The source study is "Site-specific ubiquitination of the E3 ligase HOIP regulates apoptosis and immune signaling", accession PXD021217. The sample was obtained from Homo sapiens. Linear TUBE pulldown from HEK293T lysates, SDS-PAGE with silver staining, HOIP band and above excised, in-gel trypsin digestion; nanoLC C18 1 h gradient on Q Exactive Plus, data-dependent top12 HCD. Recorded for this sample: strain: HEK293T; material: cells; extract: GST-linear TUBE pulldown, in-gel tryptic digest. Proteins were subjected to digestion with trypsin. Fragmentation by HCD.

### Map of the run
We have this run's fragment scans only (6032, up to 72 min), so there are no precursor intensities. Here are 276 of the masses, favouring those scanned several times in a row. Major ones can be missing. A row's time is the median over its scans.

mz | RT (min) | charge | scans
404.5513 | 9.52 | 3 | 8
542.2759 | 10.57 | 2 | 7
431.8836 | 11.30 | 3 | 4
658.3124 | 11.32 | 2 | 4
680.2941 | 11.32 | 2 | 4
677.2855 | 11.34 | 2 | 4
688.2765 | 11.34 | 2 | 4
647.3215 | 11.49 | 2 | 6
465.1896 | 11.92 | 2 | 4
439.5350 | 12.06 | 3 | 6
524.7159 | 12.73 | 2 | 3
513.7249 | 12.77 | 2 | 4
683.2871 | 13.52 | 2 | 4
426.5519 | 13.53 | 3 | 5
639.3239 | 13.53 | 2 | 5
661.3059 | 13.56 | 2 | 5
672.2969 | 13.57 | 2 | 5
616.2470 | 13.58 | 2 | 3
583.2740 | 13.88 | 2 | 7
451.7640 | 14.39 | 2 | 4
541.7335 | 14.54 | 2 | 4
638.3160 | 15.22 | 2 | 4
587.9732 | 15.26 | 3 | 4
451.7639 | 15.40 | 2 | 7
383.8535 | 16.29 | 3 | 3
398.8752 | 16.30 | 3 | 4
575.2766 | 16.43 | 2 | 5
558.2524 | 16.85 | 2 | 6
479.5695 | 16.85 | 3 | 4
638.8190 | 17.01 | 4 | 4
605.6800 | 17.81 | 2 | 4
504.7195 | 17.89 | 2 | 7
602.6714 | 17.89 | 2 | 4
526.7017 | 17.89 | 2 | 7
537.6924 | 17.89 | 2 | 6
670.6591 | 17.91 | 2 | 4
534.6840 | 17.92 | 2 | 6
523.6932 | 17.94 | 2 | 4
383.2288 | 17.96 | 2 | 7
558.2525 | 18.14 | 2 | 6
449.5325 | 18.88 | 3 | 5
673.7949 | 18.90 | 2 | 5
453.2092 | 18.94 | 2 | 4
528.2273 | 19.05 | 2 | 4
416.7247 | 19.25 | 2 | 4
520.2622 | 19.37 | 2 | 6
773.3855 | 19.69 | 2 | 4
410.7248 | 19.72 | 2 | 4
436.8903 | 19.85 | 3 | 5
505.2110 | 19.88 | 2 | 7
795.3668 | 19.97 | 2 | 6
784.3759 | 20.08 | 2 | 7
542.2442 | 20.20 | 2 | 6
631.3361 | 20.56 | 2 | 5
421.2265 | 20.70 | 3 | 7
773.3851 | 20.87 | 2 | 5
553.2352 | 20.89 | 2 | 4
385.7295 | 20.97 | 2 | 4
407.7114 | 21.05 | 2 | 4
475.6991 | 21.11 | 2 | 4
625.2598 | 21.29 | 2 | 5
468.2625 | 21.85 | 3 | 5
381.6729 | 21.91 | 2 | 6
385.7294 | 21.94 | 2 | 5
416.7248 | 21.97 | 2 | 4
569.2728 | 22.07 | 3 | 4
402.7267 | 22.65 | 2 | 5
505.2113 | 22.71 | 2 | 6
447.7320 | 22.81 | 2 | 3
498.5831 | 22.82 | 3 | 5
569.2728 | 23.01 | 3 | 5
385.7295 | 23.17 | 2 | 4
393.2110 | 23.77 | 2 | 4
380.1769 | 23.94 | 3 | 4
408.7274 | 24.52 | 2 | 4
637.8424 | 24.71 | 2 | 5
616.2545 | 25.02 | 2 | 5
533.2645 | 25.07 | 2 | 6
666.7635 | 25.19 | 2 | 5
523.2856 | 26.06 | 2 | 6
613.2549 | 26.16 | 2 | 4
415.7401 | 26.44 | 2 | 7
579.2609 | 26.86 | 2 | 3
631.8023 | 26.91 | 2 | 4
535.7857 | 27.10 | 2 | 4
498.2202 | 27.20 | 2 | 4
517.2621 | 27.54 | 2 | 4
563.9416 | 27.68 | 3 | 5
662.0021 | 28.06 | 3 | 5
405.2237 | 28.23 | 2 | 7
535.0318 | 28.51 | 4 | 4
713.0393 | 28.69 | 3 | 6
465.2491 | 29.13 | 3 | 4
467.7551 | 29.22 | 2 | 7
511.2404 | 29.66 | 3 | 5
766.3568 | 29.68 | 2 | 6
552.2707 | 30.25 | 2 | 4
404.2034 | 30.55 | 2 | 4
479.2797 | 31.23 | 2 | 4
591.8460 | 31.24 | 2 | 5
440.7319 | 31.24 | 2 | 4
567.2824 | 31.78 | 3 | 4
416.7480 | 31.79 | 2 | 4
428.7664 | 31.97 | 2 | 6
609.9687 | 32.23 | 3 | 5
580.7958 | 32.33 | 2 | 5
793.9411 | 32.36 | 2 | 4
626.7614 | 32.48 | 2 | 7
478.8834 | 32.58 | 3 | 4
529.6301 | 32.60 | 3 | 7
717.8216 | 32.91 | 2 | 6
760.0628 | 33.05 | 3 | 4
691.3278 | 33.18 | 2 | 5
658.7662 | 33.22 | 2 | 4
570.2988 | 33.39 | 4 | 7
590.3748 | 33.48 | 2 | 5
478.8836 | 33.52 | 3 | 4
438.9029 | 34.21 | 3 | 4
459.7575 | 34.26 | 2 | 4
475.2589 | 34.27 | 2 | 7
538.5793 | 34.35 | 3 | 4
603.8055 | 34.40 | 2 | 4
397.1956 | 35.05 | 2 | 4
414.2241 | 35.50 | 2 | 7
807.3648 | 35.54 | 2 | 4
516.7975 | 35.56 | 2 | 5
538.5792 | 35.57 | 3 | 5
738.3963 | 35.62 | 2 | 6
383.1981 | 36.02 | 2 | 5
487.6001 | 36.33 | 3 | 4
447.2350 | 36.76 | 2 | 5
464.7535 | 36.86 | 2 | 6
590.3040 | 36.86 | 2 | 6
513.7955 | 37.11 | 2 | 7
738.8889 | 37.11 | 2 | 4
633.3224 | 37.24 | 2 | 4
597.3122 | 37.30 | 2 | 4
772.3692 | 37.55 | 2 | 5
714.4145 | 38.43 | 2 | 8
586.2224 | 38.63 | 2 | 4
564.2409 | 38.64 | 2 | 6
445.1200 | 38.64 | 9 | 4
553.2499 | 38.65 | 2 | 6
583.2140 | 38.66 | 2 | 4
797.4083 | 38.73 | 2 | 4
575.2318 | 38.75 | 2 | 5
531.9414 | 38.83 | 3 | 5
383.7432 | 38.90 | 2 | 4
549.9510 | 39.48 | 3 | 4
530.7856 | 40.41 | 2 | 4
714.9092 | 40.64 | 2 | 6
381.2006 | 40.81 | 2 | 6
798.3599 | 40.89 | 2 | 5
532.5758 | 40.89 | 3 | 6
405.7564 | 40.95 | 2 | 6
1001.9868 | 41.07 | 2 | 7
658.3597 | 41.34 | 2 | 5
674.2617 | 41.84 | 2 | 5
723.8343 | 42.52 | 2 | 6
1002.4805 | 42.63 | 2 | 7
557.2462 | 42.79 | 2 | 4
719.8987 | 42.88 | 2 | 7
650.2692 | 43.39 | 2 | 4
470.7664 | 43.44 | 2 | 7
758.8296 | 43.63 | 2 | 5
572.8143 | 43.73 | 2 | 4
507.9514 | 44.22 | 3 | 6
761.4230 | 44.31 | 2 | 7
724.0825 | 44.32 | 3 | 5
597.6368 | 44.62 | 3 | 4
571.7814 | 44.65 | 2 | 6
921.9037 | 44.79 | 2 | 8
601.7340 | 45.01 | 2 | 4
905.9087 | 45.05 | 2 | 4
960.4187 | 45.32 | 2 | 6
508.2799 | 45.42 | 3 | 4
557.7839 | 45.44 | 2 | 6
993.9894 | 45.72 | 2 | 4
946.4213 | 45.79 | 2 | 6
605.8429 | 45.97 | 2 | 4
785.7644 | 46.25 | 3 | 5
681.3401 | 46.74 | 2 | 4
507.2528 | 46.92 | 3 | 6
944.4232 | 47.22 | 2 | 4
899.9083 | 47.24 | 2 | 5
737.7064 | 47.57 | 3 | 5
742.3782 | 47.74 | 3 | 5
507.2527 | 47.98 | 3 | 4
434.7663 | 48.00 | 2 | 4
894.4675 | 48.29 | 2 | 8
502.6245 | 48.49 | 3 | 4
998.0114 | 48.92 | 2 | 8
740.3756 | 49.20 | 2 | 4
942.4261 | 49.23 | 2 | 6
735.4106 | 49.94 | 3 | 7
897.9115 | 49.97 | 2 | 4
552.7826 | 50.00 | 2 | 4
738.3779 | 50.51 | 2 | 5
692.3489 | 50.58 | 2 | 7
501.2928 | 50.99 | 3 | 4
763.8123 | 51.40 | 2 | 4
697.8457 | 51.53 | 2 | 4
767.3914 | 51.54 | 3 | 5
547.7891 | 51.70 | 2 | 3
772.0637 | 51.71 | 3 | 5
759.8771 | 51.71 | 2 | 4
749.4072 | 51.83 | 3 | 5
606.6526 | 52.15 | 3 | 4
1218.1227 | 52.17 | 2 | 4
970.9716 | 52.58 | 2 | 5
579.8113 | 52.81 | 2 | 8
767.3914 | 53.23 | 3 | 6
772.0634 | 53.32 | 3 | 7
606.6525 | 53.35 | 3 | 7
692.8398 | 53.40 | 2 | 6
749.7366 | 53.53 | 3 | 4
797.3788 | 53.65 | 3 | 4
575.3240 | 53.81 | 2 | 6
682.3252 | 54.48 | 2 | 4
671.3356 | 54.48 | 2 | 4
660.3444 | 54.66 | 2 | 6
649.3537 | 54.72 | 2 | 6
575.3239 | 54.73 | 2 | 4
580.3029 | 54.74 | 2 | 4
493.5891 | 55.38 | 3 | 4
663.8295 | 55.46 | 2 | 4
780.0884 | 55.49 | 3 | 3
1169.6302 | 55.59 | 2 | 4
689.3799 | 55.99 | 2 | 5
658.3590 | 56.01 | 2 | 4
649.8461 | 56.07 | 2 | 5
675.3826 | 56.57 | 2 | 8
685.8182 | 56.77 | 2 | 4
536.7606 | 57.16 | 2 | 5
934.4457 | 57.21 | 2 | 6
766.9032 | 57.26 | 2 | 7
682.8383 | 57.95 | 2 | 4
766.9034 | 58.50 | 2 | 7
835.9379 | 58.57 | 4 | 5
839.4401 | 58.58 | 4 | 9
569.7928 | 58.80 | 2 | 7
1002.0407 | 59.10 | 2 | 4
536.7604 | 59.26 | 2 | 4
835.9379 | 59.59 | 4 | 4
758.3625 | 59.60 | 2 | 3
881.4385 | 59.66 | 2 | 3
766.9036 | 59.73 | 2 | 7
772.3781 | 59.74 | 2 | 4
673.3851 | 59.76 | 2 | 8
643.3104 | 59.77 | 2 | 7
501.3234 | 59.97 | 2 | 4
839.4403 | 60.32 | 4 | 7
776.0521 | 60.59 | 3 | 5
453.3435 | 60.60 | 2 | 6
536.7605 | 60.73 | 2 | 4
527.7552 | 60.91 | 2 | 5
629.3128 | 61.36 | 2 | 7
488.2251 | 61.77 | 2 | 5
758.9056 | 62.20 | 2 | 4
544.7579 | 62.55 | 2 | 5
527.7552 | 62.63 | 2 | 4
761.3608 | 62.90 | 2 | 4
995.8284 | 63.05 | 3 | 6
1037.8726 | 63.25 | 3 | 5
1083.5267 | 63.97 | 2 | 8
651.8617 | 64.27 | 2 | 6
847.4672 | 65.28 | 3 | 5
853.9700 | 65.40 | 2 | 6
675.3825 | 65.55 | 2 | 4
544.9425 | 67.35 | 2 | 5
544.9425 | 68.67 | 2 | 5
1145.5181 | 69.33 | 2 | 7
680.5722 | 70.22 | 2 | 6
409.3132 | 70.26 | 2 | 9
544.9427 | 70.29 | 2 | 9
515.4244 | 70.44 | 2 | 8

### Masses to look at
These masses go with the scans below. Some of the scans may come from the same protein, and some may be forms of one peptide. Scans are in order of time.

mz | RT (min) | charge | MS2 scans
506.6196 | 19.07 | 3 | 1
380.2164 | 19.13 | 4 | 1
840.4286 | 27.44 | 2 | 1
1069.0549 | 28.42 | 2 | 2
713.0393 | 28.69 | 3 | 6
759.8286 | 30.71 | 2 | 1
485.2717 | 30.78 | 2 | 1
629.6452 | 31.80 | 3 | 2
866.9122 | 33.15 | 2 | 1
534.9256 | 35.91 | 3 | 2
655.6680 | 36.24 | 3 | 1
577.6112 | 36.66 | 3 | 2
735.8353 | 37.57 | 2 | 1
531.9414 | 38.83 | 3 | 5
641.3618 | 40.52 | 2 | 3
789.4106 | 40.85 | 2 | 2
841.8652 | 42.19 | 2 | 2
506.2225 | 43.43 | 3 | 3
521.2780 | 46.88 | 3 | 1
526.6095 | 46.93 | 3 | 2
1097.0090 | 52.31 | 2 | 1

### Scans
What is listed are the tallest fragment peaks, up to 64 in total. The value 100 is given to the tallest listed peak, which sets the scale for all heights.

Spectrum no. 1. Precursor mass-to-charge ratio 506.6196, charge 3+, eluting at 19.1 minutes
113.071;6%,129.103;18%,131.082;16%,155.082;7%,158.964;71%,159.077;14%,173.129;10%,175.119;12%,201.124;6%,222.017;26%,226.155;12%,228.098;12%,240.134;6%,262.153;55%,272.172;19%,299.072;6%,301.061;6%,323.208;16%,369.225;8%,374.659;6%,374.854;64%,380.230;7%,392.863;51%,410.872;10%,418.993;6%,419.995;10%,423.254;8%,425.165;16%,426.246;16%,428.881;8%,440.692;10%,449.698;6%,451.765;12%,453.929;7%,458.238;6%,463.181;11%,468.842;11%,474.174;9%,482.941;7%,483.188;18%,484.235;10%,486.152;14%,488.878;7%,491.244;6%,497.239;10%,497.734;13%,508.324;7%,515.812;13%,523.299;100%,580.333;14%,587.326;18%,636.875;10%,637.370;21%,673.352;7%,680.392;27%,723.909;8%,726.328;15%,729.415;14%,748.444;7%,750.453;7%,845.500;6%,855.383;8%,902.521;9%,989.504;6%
Candidate sequences:
#1 ASSLEKGPPKPGPPR (high)
From: E3 ubiquitin-protein ligase RNF31 (RNF31, Q96EP0)
Ion assignments:
mz,ion
131.082,a2
159.077,b2
175.119,y1
228.098,b3-H2O
262.153,y5²⁺
272.172,y2
323.208,internal PPK
369.225,y3
380.230,internal KGPP
423.254,y8²⁺
426.246,y4
451.765,y9²⁺
453.929,y13³⁺
482.941,y14³⁺
515.812,y10²⁺
523.299,y5
580.333,y11²⁺
636.875,y12²⁺
673.352,b7
680.392,y13²⁺
723.909,y14²⁺
748.444,y7
845.500,y8
902.521,y9

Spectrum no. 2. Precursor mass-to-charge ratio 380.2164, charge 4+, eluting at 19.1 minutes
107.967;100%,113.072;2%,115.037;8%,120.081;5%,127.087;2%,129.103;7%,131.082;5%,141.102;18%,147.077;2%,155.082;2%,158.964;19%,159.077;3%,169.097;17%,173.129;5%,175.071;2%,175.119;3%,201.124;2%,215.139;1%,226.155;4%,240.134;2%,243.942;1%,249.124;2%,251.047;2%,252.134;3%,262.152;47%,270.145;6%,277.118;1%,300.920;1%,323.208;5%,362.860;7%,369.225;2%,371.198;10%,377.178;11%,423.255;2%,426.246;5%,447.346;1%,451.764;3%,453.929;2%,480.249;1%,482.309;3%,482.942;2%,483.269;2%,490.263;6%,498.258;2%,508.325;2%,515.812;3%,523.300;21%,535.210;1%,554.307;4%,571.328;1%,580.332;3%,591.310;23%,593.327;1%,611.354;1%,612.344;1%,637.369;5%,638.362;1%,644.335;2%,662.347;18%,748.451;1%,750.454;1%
Same neutral mass as scan 1, in a different charge state and at about the same time. Shared peaks include that scan's y5²⁺, y7, y8²⁺, y9²⁺, y10²⁺, y11²⁺, y13³⁺ and y14³⁺.
Candidate sequences:
#1 ASSLEKGPPKPGPPR (high)
From: E3 ubiquitin-protein ligase RNF31 (RNF31, Q96EP0)
Ion assignments:
mz,ion
131.082,a2
159.077,b2
175.119,y1
252.134,internal GPP
262.152,y5²⁺
323.208,internal PPK
369.225,y3
423.255,y8²⁺
426.246,y4
451.764,y9²⁺
453.929,y13³⁺
482.942,y14³⁺
515.812,y10²⁺
523.300,y5
571.328,y11-H2O²⁺
580.332,y11²⁺
748.451,y7

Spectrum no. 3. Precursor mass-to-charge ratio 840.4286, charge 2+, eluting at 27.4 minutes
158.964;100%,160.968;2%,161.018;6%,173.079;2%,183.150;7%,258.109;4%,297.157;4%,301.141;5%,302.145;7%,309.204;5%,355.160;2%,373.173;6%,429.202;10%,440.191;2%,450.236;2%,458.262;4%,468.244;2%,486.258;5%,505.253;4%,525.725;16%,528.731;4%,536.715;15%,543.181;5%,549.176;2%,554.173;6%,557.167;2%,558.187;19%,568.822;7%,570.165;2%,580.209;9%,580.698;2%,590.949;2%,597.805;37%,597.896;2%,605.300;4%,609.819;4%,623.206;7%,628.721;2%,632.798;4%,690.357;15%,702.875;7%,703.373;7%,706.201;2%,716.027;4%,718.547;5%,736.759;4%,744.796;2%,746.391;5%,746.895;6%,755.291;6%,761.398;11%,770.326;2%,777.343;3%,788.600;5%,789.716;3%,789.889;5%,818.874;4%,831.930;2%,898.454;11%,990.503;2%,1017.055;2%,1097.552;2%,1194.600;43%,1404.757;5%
Candidate sequences:
#1 TSSPIPAQHAPRPYAS (high)
From: E3 ubiquitin-protein ligase RNF31 (RNF31, Q96EP0)
Ion assignments:
mz,ion
258.109,b3-H2O
297.157,internal PAQ
355.160,b4-H2O
373.173,b4
458.262,a5
468.244,b5-H2O
486.258,b5
505.253,y9-NH3²⁺
597.805,y11²⁺
690.357,y6
702.875,y13²⁺
703.373,y13²⁺ isotope
746.391,y14²⁺
746.895,y14²⁺ isotope
761.398,y7
898.454,y8
990.503,b10
1097.552,y10
1194.600,y11

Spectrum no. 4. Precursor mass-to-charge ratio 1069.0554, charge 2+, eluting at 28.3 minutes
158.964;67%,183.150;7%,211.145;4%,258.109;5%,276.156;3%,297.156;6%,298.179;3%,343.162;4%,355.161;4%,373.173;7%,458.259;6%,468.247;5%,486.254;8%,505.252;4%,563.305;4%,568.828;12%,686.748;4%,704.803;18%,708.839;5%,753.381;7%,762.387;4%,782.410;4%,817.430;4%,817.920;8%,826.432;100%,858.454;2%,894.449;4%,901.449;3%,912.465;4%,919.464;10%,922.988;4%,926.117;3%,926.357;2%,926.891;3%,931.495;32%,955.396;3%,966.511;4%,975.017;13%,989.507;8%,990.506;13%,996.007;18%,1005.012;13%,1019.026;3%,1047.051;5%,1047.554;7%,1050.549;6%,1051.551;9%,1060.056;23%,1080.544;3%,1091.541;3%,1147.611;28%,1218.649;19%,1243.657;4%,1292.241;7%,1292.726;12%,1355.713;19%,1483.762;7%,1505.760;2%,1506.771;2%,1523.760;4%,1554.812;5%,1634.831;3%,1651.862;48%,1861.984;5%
Relative to scan 3, this peptide measures about 457.25 Da heavier. The peaks in common include scan 3's b4, b5 and b10. Shifted by that mass: scan 3's y6 to 1147.611 (y10 here), y7 to 1218.649 (y11 here), y8 to 1355.713 (y12 here), y10 to 1554.812 (y14 here), y11 to 1651.862 (y15 here).
Candidate sequences:
#1 TSSPIPAQHAPRPYASSLEK (high)
From: E3 ubiquitin-protein ligase RNF31 (RNF31, Q96EP0)
Ion assignments:
mz,ion
183.150,internal PI-CO
211.145,internal PI
258.109,b3-H2O
276.156,y2
297.156,internal PAQ
298.179,internal SPI
355.161,b4-H2O
373.173,b4
458.259,y4-H2O
468.247,b5-H2O
486.254,b5
505.252,internal PAQHA
563.305,y5
782.410,b8
817.430,y15-H2O²⁺
817.920,y15-NH3²⁺
826.432,y15²⁺
894.449,y8
901.449,b9-H2O
919.464,b9
922.988,y17-NH3²⁺
931.495,b18²⁺
966.511,y18-NH3²⁺
975.017,y18²⁺
990.506,b10
996.007,b19²⁺
1050.549,y9
1060.056,parent-H2O²⁺
1147.611,y10
1218.649,y11
1243.657,b12
1355.713,y12
1483.762,y13
1554.812,y14
1634.831,y15-NH3
1651.862,y15
1861.984,b18

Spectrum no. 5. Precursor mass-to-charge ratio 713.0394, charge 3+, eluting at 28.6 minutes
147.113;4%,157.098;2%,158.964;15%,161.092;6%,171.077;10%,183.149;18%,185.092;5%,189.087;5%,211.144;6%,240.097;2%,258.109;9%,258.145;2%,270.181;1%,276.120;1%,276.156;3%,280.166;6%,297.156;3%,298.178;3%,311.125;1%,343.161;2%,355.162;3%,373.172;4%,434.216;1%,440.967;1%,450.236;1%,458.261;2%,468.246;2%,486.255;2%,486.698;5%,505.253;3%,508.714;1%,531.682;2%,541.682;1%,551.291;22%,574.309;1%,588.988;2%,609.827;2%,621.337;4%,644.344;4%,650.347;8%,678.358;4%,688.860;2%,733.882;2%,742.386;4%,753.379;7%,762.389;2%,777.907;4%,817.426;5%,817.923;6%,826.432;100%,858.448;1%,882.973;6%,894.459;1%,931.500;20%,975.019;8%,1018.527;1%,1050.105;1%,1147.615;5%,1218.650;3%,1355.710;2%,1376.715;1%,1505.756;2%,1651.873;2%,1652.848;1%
Same neutral mass as scan 4, at another charge and at about the same time. The peaks in common include scan 4's y2, y8, y10, y11, y12, y15, y15²⁺ and y18²⁺.
Candidate sequences:
#1 TSSPIPAQHAPRPYASSLEK (high)
From: E3 ubiquitin-protein ligase RNF31 (RNF31, Q96EP0)
Ion assignments:
mz,ion
147.113,y1
157.098,internal SP-CO
161.092,a2
171.077,b2-H2O
183.149,internal PI-CO
185.092,internal SP
189.087,b2
211.144,internal PI
258.109,b3-H2O
258.145,y2-H2O
276.120,b3
276.156,y2
280.166,internal SPI-H2O
297.156,internal PAQ
298.178,internal SPI
355.162,b4-H2O
373.172,b4
434.216,internal PAQH
458.261,y4-H2O
468.246,b5-H2O
486.255,b5
505.253,internal PAQHA
574.309,y10²⁺
609.827,y11²⁺
621.337,y17³⁺
650.347,y18³⁺
678.358,y12²⁺
733.882,y13-NH3²⁺
742.386,y13²⁺
777.907,y14²⁺
817.426,y15-H2O²⁺
817.923,y15-NH3²⁺
826.432,y15²⁺
882.973,y16²⁺
894.459,y8
975.019,y18²⁺
1018.527,y19²⁺
1147.615,y10
1218.650,y11
1355.710,y12
1651.873,y15

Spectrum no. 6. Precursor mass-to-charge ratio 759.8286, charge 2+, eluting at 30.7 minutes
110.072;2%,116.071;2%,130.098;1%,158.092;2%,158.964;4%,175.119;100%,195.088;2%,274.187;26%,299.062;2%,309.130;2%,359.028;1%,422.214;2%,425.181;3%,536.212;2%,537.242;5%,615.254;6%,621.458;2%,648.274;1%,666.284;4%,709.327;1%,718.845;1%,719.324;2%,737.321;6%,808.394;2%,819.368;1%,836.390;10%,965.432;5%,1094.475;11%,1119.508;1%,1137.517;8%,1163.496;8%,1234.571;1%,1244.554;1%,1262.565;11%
Candidate sequences:
#1 HGNLDEAVEEC[+47.9847]VR (low)
From: E3 ubiquitin-protein ligase RNF31 (RNF31, Q96EP0), if the peptide is right
Ion assignments:
mz,ion
110.072,imm(H)
158.092,y1-NH3
175.119,y1
195.088,b2
274.187,y2
309.130,b3
422.214,b4
425.181,y3
536.212,y4-H2O
537.242,b5
648.274,b6-H2O
666.284,b6
709.327,a7
737.321,b7
808.394,a8
819.368,b8-NH3
836.390,b8
965.432,b9
1094.475,b10

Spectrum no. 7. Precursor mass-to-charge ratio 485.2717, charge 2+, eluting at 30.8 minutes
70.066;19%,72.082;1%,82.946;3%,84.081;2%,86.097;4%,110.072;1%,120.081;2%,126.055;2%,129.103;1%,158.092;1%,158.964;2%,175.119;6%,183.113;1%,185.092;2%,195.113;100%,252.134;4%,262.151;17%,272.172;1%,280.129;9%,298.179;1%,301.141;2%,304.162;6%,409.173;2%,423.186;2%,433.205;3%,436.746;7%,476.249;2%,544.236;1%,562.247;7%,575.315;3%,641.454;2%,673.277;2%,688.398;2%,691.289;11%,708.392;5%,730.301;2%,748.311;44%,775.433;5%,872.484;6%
Candidate sequences:
#1 PPSLVVDSR (high)
From: E3 ubiquitin-protein ligase RNF31 (RNF31, Q96EP0)
Ion assignments:
mz,ion
70.066,imm(P)
72.082,imm(V)
86.097,imm(L/I)
158.092,y1-NH3
175.119,y1
185.092,internal PS
195.113,b2
262.151,y2
298.179,internal PSL
436.746,y8²⁺
476.249,y4
575.315,y5
688.398,y6
708.392,b7
775.433,y7
872.484,y8

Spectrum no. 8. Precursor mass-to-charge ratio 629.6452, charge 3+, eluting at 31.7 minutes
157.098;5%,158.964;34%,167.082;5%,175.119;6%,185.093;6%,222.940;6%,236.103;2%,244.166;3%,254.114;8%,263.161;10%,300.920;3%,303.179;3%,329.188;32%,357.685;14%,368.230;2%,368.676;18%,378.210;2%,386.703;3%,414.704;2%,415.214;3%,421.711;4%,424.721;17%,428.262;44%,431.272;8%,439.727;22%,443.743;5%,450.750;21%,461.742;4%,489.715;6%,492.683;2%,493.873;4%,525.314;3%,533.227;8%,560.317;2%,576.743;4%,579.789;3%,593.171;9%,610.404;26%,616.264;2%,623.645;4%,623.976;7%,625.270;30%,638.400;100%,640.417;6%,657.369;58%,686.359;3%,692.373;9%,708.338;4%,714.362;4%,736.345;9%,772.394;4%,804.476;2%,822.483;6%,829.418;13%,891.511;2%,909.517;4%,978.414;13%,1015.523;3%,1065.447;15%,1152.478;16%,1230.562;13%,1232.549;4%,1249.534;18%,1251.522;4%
Candidate sequences:
#1 RLSAPLPSSC[+45.9877]GDPEKQR (fairly high)
From: E3 ubiquitin-protein ligase RNF31 (RNF31, Q96EP0)
Ion assignments:
mz,ion
157.098,internal PS-CO
167.082,internal PS-H2O
175.119,y1
185.093,internal PS
263.161,b5²⁺
303.179,y2
329.188,y5²⁺
368.230,b7²⁺
386.703,y6²⁺
415.214,y7²⁺
428.262,b4
431.272,y3
489.715,y8²⁺
525.314,b5
533.227,y9²⁺
560.317,y4
576.743,y10²⁺
593.171,internal PSSC[+45.9877]GD
610.404,a6
616.264,y11-H2O²⁺
623.645,parent-H2O³⁺
623.976,parent-NH3³⁺
625.270,y11²⁺
638.400,b6
657.369,y5
772.394,y6
804.476,b8-H2O
822.483,b8
829.418,y7
891.511,b9-H2O
909.517,b9
978.414,y8
1065.447,y9
1152.478,y10
1230.562,b12
1249.534,y11

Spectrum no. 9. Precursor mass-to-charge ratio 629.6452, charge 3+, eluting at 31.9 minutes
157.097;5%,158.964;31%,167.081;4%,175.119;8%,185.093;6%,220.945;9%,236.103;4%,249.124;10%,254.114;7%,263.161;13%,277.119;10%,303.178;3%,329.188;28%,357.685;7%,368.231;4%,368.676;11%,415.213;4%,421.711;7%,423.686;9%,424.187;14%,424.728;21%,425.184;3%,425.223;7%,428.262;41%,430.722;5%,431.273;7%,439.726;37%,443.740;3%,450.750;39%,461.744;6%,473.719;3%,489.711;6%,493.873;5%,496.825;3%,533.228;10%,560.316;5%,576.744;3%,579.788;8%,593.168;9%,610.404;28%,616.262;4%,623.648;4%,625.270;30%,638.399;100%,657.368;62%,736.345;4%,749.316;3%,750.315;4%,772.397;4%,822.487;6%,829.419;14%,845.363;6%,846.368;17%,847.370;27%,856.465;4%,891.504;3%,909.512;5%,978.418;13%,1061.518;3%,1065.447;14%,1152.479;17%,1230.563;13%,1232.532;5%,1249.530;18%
The same precursor as scan 8 and at about the same time. Shared peaks include that scan's y8, y8²⁺, y9, y9²⁺, y10, y10²⁺, y11 and y11²⁺.
Candidate sequences:
#1 RLSAPLPSSC[+45.9877]GDPEKQR (fairly high)
From: E3 ubiquitin-protein ligase RNF31 (RNF31, Q96EP0)
Ion assignments:
mz,ion
157.097,internal PS-CO
167.081,internal PS-H2O
175.119,y1
185.093,internal PS
263.161,b5²⁺
303.178,y2
329.188,y5²⁺
368.231,b7²⁺
415.213,y7²⁺
428.262,b4
431.273,y3
489.711,y8²⁺
533.228,y9²⁺
560.316,y4
576.744,y10²⁺
593.168,internal PSSC[+45.9877]GD
610.404,a6
616.262,y11-H2O²⁺
623.648,parent-H2O³⁺
625.270,y11²⁺
638.399,b6
657.368,y5
772.397,y6
822.487,b8
829.419,y7
891.504,b9-H2O
909.512,b9
978.418,y8
1065.447,y9
1152.479,y10
1230.563,b12
1249.530,y11

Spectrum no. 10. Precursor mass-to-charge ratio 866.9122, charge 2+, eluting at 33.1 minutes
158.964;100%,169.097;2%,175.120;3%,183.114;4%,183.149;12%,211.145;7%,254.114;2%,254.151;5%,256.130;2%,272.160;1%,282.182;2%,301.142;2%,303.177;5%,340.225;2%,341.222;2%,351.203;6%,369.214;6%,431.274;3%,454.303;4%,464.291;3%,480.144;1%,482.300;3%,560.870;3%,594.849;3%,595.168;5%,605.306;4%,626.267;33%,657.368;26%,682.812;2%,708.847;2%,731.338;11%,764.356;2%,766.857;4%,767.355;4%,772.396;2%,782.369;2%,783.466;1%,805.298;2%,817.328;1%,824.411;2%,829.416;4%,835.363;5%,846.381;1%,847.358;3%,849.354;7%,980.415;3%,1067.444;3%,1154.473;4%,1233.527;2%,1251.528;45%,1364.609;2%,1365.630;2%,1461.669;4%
Candidate sequences:
#1 LSAPLPSSC[+47.9847]GDPEKQR (low)
From: E3 ubiquitin-protein ligase RNF31 (RNF31, Q96EP0), if the peptide is right
Ion assignments:
mz,ion
169.097,internal AP
175.120,y1
183.114,b2-H2O
183.149,internal PL-CO
211.145,internal PL
254.151,b3-H2O
256.130,internal SAP
272.160,b3
282.182,internal APL
303.177,y2
341.222,a4
351.203,b4-H2O
369.214,b4
431.274,y3
454.303,a5
464.291,b5-H2O
480.144,internal PSSC[+47.9847]G
482.300,b5
595.168,internal PSSC[+47.9847]GD
626.267,y11²⁺
657.368,y5
682.812,y12²⁺
731.338,y13²⁺
766.857,y14²⁺
767.355,y14²⁺ isotope
772.396,y6
829.416,y7
980.415,y8
1067.444,y9
1154.473,y10
1233.527,y11-H2O
1251.528,y11
1364.609,y12
1461.669,y13

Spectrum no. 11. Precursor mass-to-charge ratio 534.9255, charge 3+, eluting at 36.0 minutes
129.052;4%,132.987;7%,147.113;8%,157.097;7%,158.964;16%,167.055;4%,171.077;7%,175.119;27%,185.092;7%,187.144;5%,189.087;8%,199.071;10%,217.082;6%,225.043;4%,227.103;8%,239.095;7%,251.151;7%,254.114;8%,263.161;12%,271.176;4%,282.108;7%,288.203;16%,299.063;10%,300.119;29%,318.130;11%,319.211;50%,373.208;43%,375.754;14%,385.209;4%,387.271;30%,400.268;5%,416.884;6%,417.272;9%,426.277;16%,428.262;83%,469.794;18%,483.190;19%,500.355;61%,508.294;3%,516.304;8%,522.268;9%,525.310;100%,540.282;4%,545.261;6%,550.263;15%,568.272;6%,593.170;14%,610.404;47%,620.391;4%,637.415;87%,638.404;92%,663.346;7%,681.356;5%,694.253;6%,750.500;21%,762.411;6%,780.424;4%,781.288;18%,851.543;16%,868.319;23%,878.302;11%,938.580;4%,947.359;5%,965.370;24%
Against scan 8, the neutral mass is about 284.16 Da lighter. Shared peaks include scan 8's b4, b5, b5²⁺ and b6. Moved by the same mass: that scan's y3 to 147.113 (y1 here), y5 to 373.208 (y3 here), y7 to 545.261 (y5 here), y8 to 694.253 (y6 here), y9 to 781.288 (y7 here).
Candidate sequences:
#1 RLSAPLPSSC[+45.9877]GDPEK (fairly high)
From: E3 ubiquitin-protein ligase RNF31 (RNF31, Q96EP0)
Ion assignments:
mz,ion
147.113,y1
263.161,b5²⁺
373.208,y3
385.209,internal LPSS
400.268,a4
428.262,b4
483.190,y9²⁺
508.294,b5-NH3
525.310,b5
545.261,y5
593.170,internal PSSC[+45.9877]GD
610.404,a6
620.391,b6-H2O
638.404,b6
694.253,y6
781.288,y7
868.319,y8
947.359,y9-H2O
965.370,y9

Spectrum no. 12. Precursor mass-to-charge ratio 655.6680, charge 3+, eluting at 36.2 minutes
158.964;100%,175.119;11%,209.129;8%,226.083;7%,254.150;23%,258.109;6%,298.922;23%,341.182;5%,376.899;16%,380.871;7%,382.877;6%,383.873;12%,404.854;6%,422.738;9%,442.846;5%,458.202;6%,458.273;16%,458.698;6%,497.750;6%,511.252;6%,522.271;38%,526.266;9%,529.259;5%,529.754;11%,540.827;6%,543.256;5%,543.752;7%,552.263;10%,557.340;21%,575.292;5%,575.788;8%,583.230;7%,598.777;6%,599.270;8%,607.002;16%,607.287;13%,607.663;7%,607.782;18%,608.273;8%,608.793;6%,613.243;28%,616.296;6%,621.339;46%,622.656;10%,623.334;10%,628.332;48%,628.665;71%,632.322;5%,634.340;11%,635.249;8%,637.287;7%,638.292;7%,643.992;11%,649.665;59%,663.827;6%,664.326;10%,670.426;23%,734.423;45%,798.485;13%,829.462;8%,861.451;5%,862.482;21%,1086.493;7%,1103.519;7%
Candidate sequences:
#1 QDKM[+15.9949]REEGLQLVSM[+15.9949]IR (fairly high)
From: E3 ubiquitin-protein ligase RNF31 (RNF31, Q96EP0)
Ion assignments:
mz,ion
175.119,y1
226.083,b2-H2O
422.738,y7-H2O²⁺
458.202,b7-H2O²⁺
458.273,y4-CH4SO
458.698,b7-NH3²⁺
522.271,y4
543.256,b9-H2O²⁺
543.752,b9-NH3²⁺
552.263,b9²⁺
557.340,y5-CH4SO
607.287,b10-H2O²⁺
607.782,b10-NH3²⁺
616.296,b10²⁺
621.339,y5
634.340,parent-CH4SO³⁺
649.665,parent-H2O³⁺
663.827,b11-H2O²⁺
664.326,b11-NH3²⁺
670.426,y6-CH4SO
734.423,y6
798.485,y7-CH4SO
829.462,y14-CH4SO²⁺
861.451,y14²⁺
862.482,y7
1086.493,b9-NH3
1103.519,b9

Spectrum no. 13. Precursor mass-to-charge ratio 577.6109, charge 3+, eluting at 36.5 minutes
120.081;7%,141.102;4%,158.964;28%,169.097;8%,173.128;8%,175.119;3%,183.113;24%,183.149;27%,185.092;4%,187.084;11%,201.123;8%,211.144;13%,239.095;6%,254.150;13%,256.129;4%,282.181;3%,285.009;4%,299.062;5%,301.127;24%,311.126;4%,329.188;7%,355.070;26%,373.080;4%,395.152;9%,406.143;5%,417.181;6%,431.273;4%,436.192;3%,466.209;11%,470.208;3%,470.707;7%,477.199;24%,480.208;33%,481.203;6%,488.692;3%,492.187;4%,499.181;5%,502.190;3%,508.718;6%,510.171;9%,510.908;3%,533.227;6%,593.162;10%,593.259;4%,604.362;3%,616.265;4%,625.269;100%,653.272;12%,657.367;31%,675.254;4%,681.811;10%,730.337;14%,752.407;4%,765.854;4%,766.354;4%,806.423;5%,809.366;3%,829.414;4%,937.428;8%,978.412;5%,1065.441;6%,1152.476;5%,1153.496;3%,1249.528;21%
Against scan 8, this peptide measures about 156.10 Da lighter. The peaks in common include scan 8's y5²⁺, y7, y8, y9, y9²⁺, y10, y11 and y11²⁺.
Candidate sequences:
#1 LSAPLPSSC[+45.9877]GDPEKQR (fairly high)
From: E3 ubiquitin-protein ligase RNF31 (RNF31, Q96EP0)
Ion assignments:
mz,ion
141.102,internal AP-CO
169.097,internal AP
173.128,a2
175.119,y1
183.113,b2-H2O
183.149,internal PL-CO
185.092,internal PS
201.123,b2
211.144,internal PL
254.150,b3-H2O
256.129,internal SAP
282.181,internal APL
329.188,y5²⁺
431.273,y3
510.908,y14³⁺
533.227,y9²⁺
616.265,y11-H2O²⁺
625.269,y11²⁺
657.367,y5
681.811,y12²⁺
730.337,y13²⁺
765.854,y14²⁺
766.354,y14²⁺ isotope
809.366,y15²⁺
829.414,y7
978.412,y8
1065.441,y9
1152.476,y10
1153.496,b12-H2O
1249.528,y11

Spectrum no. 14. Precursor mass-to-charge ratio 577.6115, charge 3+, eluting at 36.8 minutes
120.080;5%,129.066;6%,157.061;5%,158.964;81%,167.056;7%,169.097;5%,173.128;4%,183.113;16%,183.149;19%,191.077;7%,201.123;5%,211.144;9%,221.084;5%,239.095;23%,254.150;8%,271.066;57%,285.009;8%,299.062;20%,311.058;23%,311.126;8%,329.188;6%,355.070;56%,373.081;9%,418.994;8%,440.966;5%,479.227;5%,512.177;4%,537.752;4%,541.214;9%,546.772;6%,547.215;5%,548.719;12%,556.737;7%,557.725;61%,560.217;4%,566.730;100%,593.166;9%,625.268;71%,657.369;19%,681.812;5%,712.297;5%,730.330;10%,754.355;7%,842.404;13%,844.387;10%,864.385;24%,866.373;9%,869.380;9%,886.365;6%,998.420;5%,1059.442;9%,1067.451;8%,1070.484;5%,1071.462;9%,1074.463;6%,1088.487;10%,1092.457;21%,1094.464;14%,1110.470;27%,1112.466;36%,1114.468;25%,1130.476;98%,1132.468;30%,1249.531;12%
Same precursor as scan 13 and at about the same time. Shared peaks include that scan's b2, y5, y5²⁺, y11, y11²⁺, y12²⁺ and y13²⁺.
Candidate sequences:
#1 LSAPLPSSC[+45.9877]GDPEKQR (fairly high)
From: E3 ubiquitin-protein ligase RNF31 (RNF31, Q96EP0)
Ion assignments:
mz,ion
173.128,a2
183.113,b2-H2O
201.123,b2
254.150,b3-H2O
329.188,y5²⁺
625.268,y11²⁺
657.369,y5
681.812,y12²⁺
730.330,y13²⁺
1074.463,b11
1249.531,y11

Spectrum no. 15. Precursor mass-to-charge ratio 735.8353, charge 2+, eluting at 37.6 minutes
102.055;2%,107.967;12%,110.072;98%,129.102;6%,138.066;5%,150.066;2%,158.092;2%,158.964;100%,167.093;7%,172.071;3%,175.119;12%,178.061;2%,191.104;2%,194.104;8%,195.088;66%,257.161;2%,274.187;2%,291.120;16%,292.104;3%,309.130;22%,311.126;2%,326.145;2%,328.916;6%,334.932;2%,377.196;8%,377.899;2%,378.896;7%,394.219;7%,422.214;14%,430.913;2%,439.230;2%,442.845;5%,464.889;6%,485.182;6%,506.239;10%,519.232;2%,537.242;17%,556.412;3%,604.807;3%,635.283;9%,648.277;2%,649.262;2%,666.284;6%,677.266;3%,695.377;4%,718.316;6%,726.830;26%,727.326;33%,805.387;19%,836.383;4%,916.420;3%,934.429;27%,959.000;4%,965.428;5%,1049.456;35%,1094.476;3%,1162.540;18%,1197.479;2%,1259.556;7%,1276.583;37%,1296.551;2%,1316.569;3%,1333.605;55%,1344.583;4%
Candidate sequences:
#1 HGNLDEAVEECVR (fairly high)
From: E3 ubiquitin-protein ligase RNF31 (RNF31, Q96EP0)
Ion assignments:
mz,ion
102.055,imm(E)
110.072,imm(H)
158.092,y1-NH3
167.093,a2
172.071,internal GN
175.119,y1
195.088,b2
257.161,y2-NH3
274.187,y2
291.120,b3-H2O
292.104,b3-NH3
309.130,b3
377.196,y3
394.219,a4
422.214,b4
506.239,y4
519.232,b5-H2O
537.242,b5
635.283,y5
648.277,b6-H2O
649.262,b6-NH3
666.284,b6
726.830,parent-H2O²⁺
727.326,parent-NH3²⁺
805.387,y7
836.383,b8
916.420,y8-H2O
934.429,y8
965.428,b9
1049.456,y9
1094.476,b10
1162.540,y10
1197.479,b11
1259.556,y11-NH3
1276.583,y11
1296.551,b12
1316.569,y12-NH3
1333.605,y12

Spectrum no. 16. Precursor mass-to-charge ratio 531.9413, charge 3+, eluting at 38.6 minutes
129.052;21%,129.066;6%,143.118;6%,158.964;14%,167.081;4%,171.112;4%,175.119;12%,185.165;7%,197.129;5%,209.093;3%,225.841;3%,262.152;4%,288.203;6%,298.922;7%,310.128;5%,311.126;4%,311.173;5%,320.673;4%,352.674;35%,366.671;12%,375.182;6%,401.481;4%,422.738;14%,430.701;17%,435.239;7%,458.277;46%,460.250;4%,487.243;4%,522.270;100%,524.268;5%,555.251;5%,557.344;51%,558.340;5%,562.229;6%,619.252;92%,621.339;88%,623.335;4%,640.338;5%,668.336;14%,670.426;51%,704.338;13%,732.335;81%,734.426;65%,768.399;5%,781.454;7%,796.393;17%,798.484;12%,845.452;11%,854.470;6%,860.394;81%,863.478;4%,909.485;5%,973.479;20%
Relative to scan 12, the neutral mass is about 371.18 Da lighter. Recurring here: that scan's y1, y4, y5 and y6. Shifted by that mass, divided by the ion's charge: scan 12's b9 to 732.335 (b6 here), b9²⁺ to 366.671 (b6²⁺ here), b10²⁺ to 430.701 (b7²⁺ here).
Candidate sequences:
#1 M[+15.9949]REEGLQLVSM[+15.9949]IR (high)
From: E3 ubiquitin-protein ligase RNF31 (RNF31, Q96EP0)
Ion assignments:
mz,ion
143.118,internal GL-CO
171.112,internal GL
175.119,y1
288.203,y2
310.128,b5²⁺
311.173,y5²⁺
366.671,b6²⁺
422.738,y7-H2O²⁺
430.701,b7²⁺
435.239,y3
487.243,b8²⁺
522.270,y4
555.251,b5-CH4SO
557.344,y5-CH4SO
562.229,b4
619.252,b5
621.339,y5
668.336,b6-CH4SO
670.426,y6-CH4SO
704.338,a6
732.335,b6
734.426,y6
796.393,b7-CH4SO
798.484,y7-CH4SO
845.452,y7-NH3
860.394,b7
909.485,b8-CH4SO
973.479,b8

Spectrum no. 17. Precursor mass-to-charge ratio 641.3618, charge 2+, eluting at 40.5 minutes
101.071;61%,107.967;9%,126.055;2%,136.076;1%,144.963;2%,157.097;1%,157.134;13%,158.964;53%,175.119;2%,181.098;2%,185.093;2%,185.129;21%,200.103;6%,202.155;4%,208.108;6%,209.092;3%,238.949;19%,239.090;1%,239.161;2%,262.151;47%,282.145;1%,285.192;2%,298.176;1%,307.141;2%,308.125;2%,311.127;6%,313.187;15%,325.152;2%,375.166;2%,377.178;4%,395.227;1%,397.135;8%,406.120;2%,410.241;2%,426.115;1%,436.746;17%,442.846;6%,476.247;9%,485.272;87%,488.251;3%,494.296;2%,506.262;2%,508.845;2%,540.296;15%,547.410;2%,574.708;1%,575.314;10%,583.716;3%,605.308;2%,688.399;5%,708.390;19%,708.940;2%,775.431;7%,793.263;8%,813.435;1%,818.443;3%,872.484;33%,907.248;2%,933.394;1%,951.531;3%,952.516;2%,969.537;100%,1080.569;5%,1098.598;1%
Compared with scan 7, the neutral mass is about 312.18 Da heavier. Shared peaks include scan 7's y1, y2, y4, y5, y6, y7, y8 and y8²⁺.
Candidate sequences:
#1 LAQPPSLVVDSR (high)
From: E3 ubiquitin-protein ligase RNF31 (RNF31, Q96EP0)
Ion assignments:
mz,ion
101.071,imm(Q)
157.097,internal PS-CO
157.134,a2
175.119,y1
185.093,internal PS
185.129,b2
200.103,internal AQ
262.151,y2
282.145,internal PPS
285.192,a3
298.176,internal PSL
313.187,b3
377.178,y3
395.227,internal PPSL
410.241,b4
436.746,y8²⁺
476.247,y4
485.272,y9²⁺
494.296,internal PPSLV
540.296,y10-H2O²⁺
575.314,y5
688.399,y6
775.431,y7
872.484,y8
951.531,y9-H2O
952.516,y9-NH3
969.537,y9
1080.569,y10-NH3

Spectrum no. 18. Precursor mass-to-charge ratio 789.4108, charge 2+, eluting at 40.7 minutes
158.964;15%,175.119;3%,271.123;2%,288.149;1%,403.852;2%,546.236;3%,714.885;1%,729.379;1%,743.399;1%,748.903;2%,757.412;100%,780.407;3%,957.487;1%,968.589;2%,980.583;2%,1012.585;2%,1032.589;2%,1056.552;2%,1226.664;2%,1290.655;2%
Compared with scan 16, this peptide measures about 16.00 Da lighter. Recurring here: scan 16's y1. Shifted by that mass: that scan's b4 to 546.236, b8 to 957.487.
Candidate sequences:
#1 MREEGLQLVSM[+15.9949]IR (fairly high)
From: E3 ubiquitin-protein ligase RNF31 (RNF31, Q96EP0)
Ion assignments:
mz,ion
175.119,y1
271.123,b2-NH3
288.149,b2
546.236,b4
714.885,y12-H2O²⁺
757.412,parent-CH4SO²⁺
780.407,parent-H2O²⁺
957.487,b8
968.589,y9-CH4SO
1032.589,y9
1056.552,b9

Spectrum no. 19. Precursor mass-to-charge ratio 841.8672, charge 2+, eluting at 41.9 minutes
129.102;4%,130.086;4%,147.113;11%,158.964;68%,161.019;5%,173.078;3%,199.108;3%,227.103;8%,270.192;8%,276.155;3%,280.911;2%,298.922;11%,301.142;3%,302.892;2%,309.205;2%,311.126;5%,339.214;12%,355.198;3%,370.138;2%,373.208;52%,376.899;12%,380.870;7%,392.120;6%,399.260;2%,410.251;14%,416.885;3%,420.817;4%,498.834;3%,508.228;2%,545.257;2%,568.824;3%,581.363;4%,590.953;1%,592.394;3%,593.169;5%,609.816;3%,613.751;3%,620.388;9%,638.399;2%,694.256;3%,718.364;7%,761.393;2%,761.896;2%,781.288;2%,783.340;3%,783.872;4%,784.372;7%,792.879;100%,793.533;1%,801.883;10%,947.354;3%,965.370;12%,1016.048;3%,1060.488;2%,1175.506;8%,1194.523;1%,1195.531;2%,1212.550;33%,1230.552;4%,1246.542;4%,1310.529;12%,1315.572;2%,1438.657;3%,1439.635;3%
Against scan 11, this peptide measures about 79.97 Da heavier. Shared peaks include scan 11's y1, y3, y5, y6, y7 and y9. Moved by the same mass: that scan's b4 to 508.228, b6 to 718.364.
Candidate sequences:
#1 RLS[+79.9663]APLPSSC[+45.9877]GDPEK (fairly high)
From: E3 ubiquitin-protein ligase RNF31 (RNF31, Q96EP0)
Ion assignments:
mz,ion
129.102,y1-H2O
130.086,y1-NH3
147.113,y1
199.108,internal PE-CO
227.103,internal PE
270.192,b2
276.155,y2
339.214,b3-H3PO4
355.198,y3-H2O
373.208,y3
410.251,b4-H3PO4
508.228,b4
545.257,y5
593.169,internal PSSC[+45.9877]GD
620.388,b6-H3PO4
694.256,y6
718.364,b6
781.288,y7
792.879,parent-H3PO4²⁺
947.354,y9-H2O
965.370,y9
1175.506,y11
1212.550,b12-H3PO4
1246.542,y12
1310.529,b12
1315.572,y13-H3PO4
1438.657,b14-H3PO4

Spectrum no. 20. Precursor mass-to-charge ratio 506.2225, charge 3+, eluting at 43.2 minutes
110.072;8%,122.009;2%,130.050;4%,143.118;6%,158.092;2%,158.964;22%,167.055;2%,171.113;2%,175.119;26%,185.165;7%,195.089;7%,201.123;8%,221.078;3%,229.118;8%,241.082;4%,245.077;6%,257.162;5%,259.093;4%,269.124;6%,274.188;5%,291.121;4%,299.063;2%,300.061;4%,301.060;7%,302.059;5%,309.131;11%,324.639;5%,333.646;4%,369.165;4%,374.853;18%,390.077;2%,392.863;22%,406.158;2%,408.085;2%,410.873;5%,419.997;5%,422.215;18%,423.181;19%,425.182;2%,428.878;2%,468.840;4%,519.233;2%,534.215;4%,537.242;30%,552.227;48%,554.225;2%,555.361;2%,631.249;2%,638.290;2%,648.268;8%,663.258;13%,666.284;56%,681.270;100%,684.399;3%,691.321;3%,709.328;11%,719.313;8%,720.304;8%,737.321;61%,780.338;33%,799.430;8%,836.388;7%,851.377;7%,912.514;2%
Against scan 15, this peptide measures about 45.99 Da heavier. Shared peaks include that scan's b2, b3, b4, b5, b6, b8, y1 and y2. Shifted by that mass: scan 15's y3 to 423.181, y4 to 552.227, y5 to 681.270, y7 to 851.377.
Candidate sequences:
#1 HGNLDEAVEEC[+45.9877]VR (fairly high)
From: E3 ubiquitin-protein ligase RNF31 (RNF31, Q96EP0)
Ion assignments:
mz,ion
110.072,imm(H)
143.118,internal AV-CO
158.092,y1-NH3
171.113,internal AV
175.119,y1
195.089,b2
201.123,internal LD-CO
229.118,internal LD
241.082,internal EE-H2O
245.077,internal DE
257.162,y2-NH3
259.093,internal EE
269.124,b5²⁺
274.188,y2
291.121,b3-H2O
309.131,b3
324.639,b6-H2O²⁺
333.646,b6²⁺
369.165,b7²⁺
406.158,y3-NH3
422.215,b4
423.181,y3
519.233,b5-H2O
534.215,y4-H2O
537.242,b5
552.227,y4
638.290,a6
648.268,b6-H2O
663.258,y5-H2O
666.284,b6
681.270,y5
709.328,a7
719.313,b7-H2O
737.321,b7
780.338,y6
836.388,b8
851.377,y7

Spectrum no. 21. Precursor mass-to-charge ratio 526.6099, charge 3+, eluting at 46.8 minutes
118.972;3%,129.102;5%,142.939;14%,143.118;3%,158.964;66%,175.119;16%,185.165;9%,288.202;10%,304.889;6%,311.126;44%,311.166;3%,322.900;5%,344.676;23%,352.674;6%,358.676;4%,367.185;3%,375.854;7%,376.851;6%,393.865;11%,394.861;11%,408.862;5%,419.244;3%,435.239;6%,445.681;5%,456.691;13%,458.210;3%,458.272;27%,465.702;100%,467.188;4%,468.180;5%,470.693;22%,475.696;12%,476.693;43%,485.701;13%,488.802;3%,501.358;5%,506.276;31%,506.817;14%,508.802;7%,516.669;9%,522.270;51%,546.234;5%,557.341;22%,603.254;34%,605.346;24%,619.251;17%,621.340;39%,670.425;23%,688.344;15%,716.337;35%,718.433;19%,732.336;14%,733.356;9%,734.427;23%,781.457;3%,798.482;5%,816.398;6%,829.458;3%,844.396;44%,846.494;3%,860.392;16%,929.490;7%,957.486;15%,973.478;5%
The same neutral mass as scan 18, in a different charge state, but 6 min later. Shared peaks include scan 18's b4, b8 and y1.
Candidate sequences:
#1 MREEGLQLVSM[+15.9949]IR (high)
From: E3 ubiquitin-protein ligase RNF31 (RNF31, Q96EP0)
Ion assignments:
mz,ion
175.119,y1
288.202,y2
358.676,b6²⁺
435.239,y3
458.272,y4-CH4SO
522.270,y4
546.234,b4
557.341,y5-CH4SO
603.254,b5
621.340,y5
670.425,y6-CH4SO
688.344,a6
716.337,b6
734.427,y6
798.482,y7-CH4SO
844.396,b7
929.490,a8
957.486,b8

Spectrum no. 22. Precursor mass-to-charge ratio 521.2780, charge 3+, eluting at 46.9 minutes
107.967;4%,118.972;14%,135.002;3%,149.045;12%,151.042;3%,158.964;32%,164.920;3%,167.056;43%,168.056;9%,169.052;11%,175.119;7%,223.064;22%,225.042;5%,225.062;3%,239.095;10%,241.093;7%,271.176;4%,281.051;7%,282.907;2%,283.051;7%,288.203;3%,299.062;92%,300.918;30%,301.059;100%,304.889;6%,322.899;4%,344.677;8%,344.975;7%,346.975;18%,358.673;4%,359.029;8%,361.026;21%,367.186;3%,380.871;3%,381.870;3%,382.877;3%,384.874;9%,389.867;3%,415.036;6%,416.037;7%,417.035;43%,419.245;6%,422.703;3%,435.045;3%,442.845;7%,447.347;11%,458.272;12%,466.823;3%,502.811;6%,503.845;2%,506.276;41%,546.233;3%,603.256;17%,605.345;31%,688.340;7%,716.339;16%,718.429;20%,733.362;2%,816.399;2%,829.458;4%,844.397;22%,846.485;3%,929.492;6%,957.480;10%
Relative to scan 18, the neutral mass is about 15.99 Da lighter. The peaks in common include scan 18's b4, b8 and y1.
Candidate sequences:
#1 MREEGLQLVSMIR (high)
From: E3 ubiquitin-protein ligase RNF31 (RNF31, Q96EP0)
Ion assignments:
mz,ion
175.119,y1
271.176,y2-NH3
288.203,y2
358.673,b6²⁺
419.245,y3
422.703,b7²⁺
506.276,y4
546.233,b4
603.256,b5
605.345,y5
688.340,a6
716.339,b6
718.429,y6
816.399,a7
829.458,y7-NH3
844.397,b7
846.485,y7
929.492,a8
957.480,b8

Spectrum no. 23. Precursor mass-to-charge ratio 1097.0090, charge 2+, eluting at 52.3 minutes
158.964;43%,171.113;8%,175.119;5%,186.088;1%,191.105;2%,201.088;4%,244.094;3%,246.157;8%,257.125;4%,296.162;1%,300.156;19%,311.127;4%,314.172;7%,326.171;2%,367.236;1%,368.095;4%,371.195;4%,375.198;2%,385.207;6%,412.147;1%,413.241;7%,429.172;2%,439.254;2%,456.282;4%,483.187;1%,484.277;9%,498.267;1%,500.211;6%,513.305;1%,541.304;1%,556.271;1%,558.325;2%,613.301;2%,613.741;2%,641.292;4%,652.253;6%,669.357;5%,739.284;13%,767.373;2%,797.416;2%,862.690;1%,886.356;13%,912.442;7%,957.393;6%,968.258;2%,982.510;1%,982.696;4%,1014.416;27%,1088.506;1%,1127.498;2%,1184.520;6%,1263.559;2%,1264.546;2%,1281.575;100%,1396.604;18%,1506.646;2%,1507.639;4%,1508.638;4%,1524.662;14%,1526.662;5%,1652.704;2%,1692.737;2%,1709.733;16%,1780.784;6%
Candidate sequences:
#1 VAELAGQQDPGLGAFSC[+45.9877]QEAR (fairly high)
From: E3 ubiquitin-protein ligase RNF31 (RNF31, Q96EP0)
Ion assignments:
mz,ion
171.113,b2
175.119,y1
186.088,internal GQ
201.088,internal AE
244.094,internal QD
246.157,y2
257.125,internal QQ
296.162,internal AEL-H2O
300.156,b3
314.172,internal AEL
371.195,internal ELAG
375.198,y3
385.207,internal AELA
413.241,b4
429.172,internal GQQD
456.282,a5
484.277,b5
513.305,a6
541.304,b6
641.292,y12²⁺
652.253,y5
669.357,b7
739.284,y6
797.416,b8
886.356,y7
912.442,b9
957.393,y8
1014.416,y9
1127.498,y10
1184.520,y11
1263.559,y12-H2O
1264.546,y12-NH3
1281.575,y12
1396.604,y13
1506.646,y14-H2O
1507.639,y14-NH3
1508.638,y14-NH3 isotope
1524.662,y14
1652.704,y15
1709.733,y16
1780.784,y17

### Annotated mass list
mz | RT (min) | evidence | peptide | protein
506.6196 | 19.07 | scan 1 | ASSLEKGPPKPGPPR | RNF31
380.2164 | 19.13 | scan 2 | ASSLEKGPPKPGPPR | RNF31
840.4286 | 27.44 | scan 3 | TSSPIPAQHAPRPYAS | RNF31
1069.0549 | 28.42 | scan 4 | TSSPIPAQHAPRPYASSLEK | RNF31
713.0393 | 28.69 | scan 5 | TSSPIPAQHAPRPYASSLEK | RNF31
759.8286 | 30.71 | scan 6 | HGNLDEAVEEC[+47.9847]VR (only a guess) | RNF31, if the peptide is right
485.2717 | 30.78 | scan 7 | PPSLVVDSR | RNF31
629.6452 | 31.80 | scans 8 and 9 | RLSAPLPSSC[+45.9877]GDPEKQR | RNF31
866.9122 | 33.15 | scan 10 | LSAPLPSSC[+47.9847]GDPEKQR (only a guess) | RNF31, if the peptide is right
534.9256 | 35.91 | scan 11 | RLSAPLPSSC[+45.9877]GDPEK | RNF31
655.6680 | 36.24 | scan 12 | QDKM[+15.9949]REEGLQLVSM[+15.9949]IR | RNF31
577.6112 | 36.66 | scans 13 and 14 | LSAPLPSSC[+45.9877]GDPEKQR | RNF31
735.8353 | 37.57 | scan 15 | HGNLDEAVEECVR | RNF31
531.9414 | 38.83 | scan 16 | M[+15.9949]REEGLQLVSM[+15.9949]IR | RNF31
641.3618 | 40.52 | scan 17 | LAQPPSLVVDSR | RNF31
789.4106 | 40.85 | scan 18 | MREEGLQLVSM[+15.9949]IR | RNF31
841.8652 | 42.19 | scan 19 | RLS[+79.9663]APLPSSC[+45.9877]GDPEK | RNF31
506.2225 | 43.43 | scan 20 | HGNLDEAVEEC[+45.9877]VR | RNF31
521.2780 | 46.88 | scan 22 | MREEGLQLVSMIR | RNF31
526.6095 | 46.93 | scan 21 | MREEGLQLVSM[+15.9949]IR | RNF31
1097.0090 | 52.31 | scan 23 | VAELAGQQDPGLGAFSC[+45.9877]QEAR | RNF31

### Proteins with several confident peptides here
- Scans 1, 2, 3, 4, 5, 7, 8, 9, 11, 12, 13, 14, 15, 16, 17, 18, 19, 20, 21, 22 and 23: 12 peptides of E3 ubiquitin-protein ligase RNF31 (RNF31, Q96EP0). These scans cover residues 378-389, 435-496, 535-555 and 562-574 of its 1072 residues. Scans 6 and 10 may belong here too.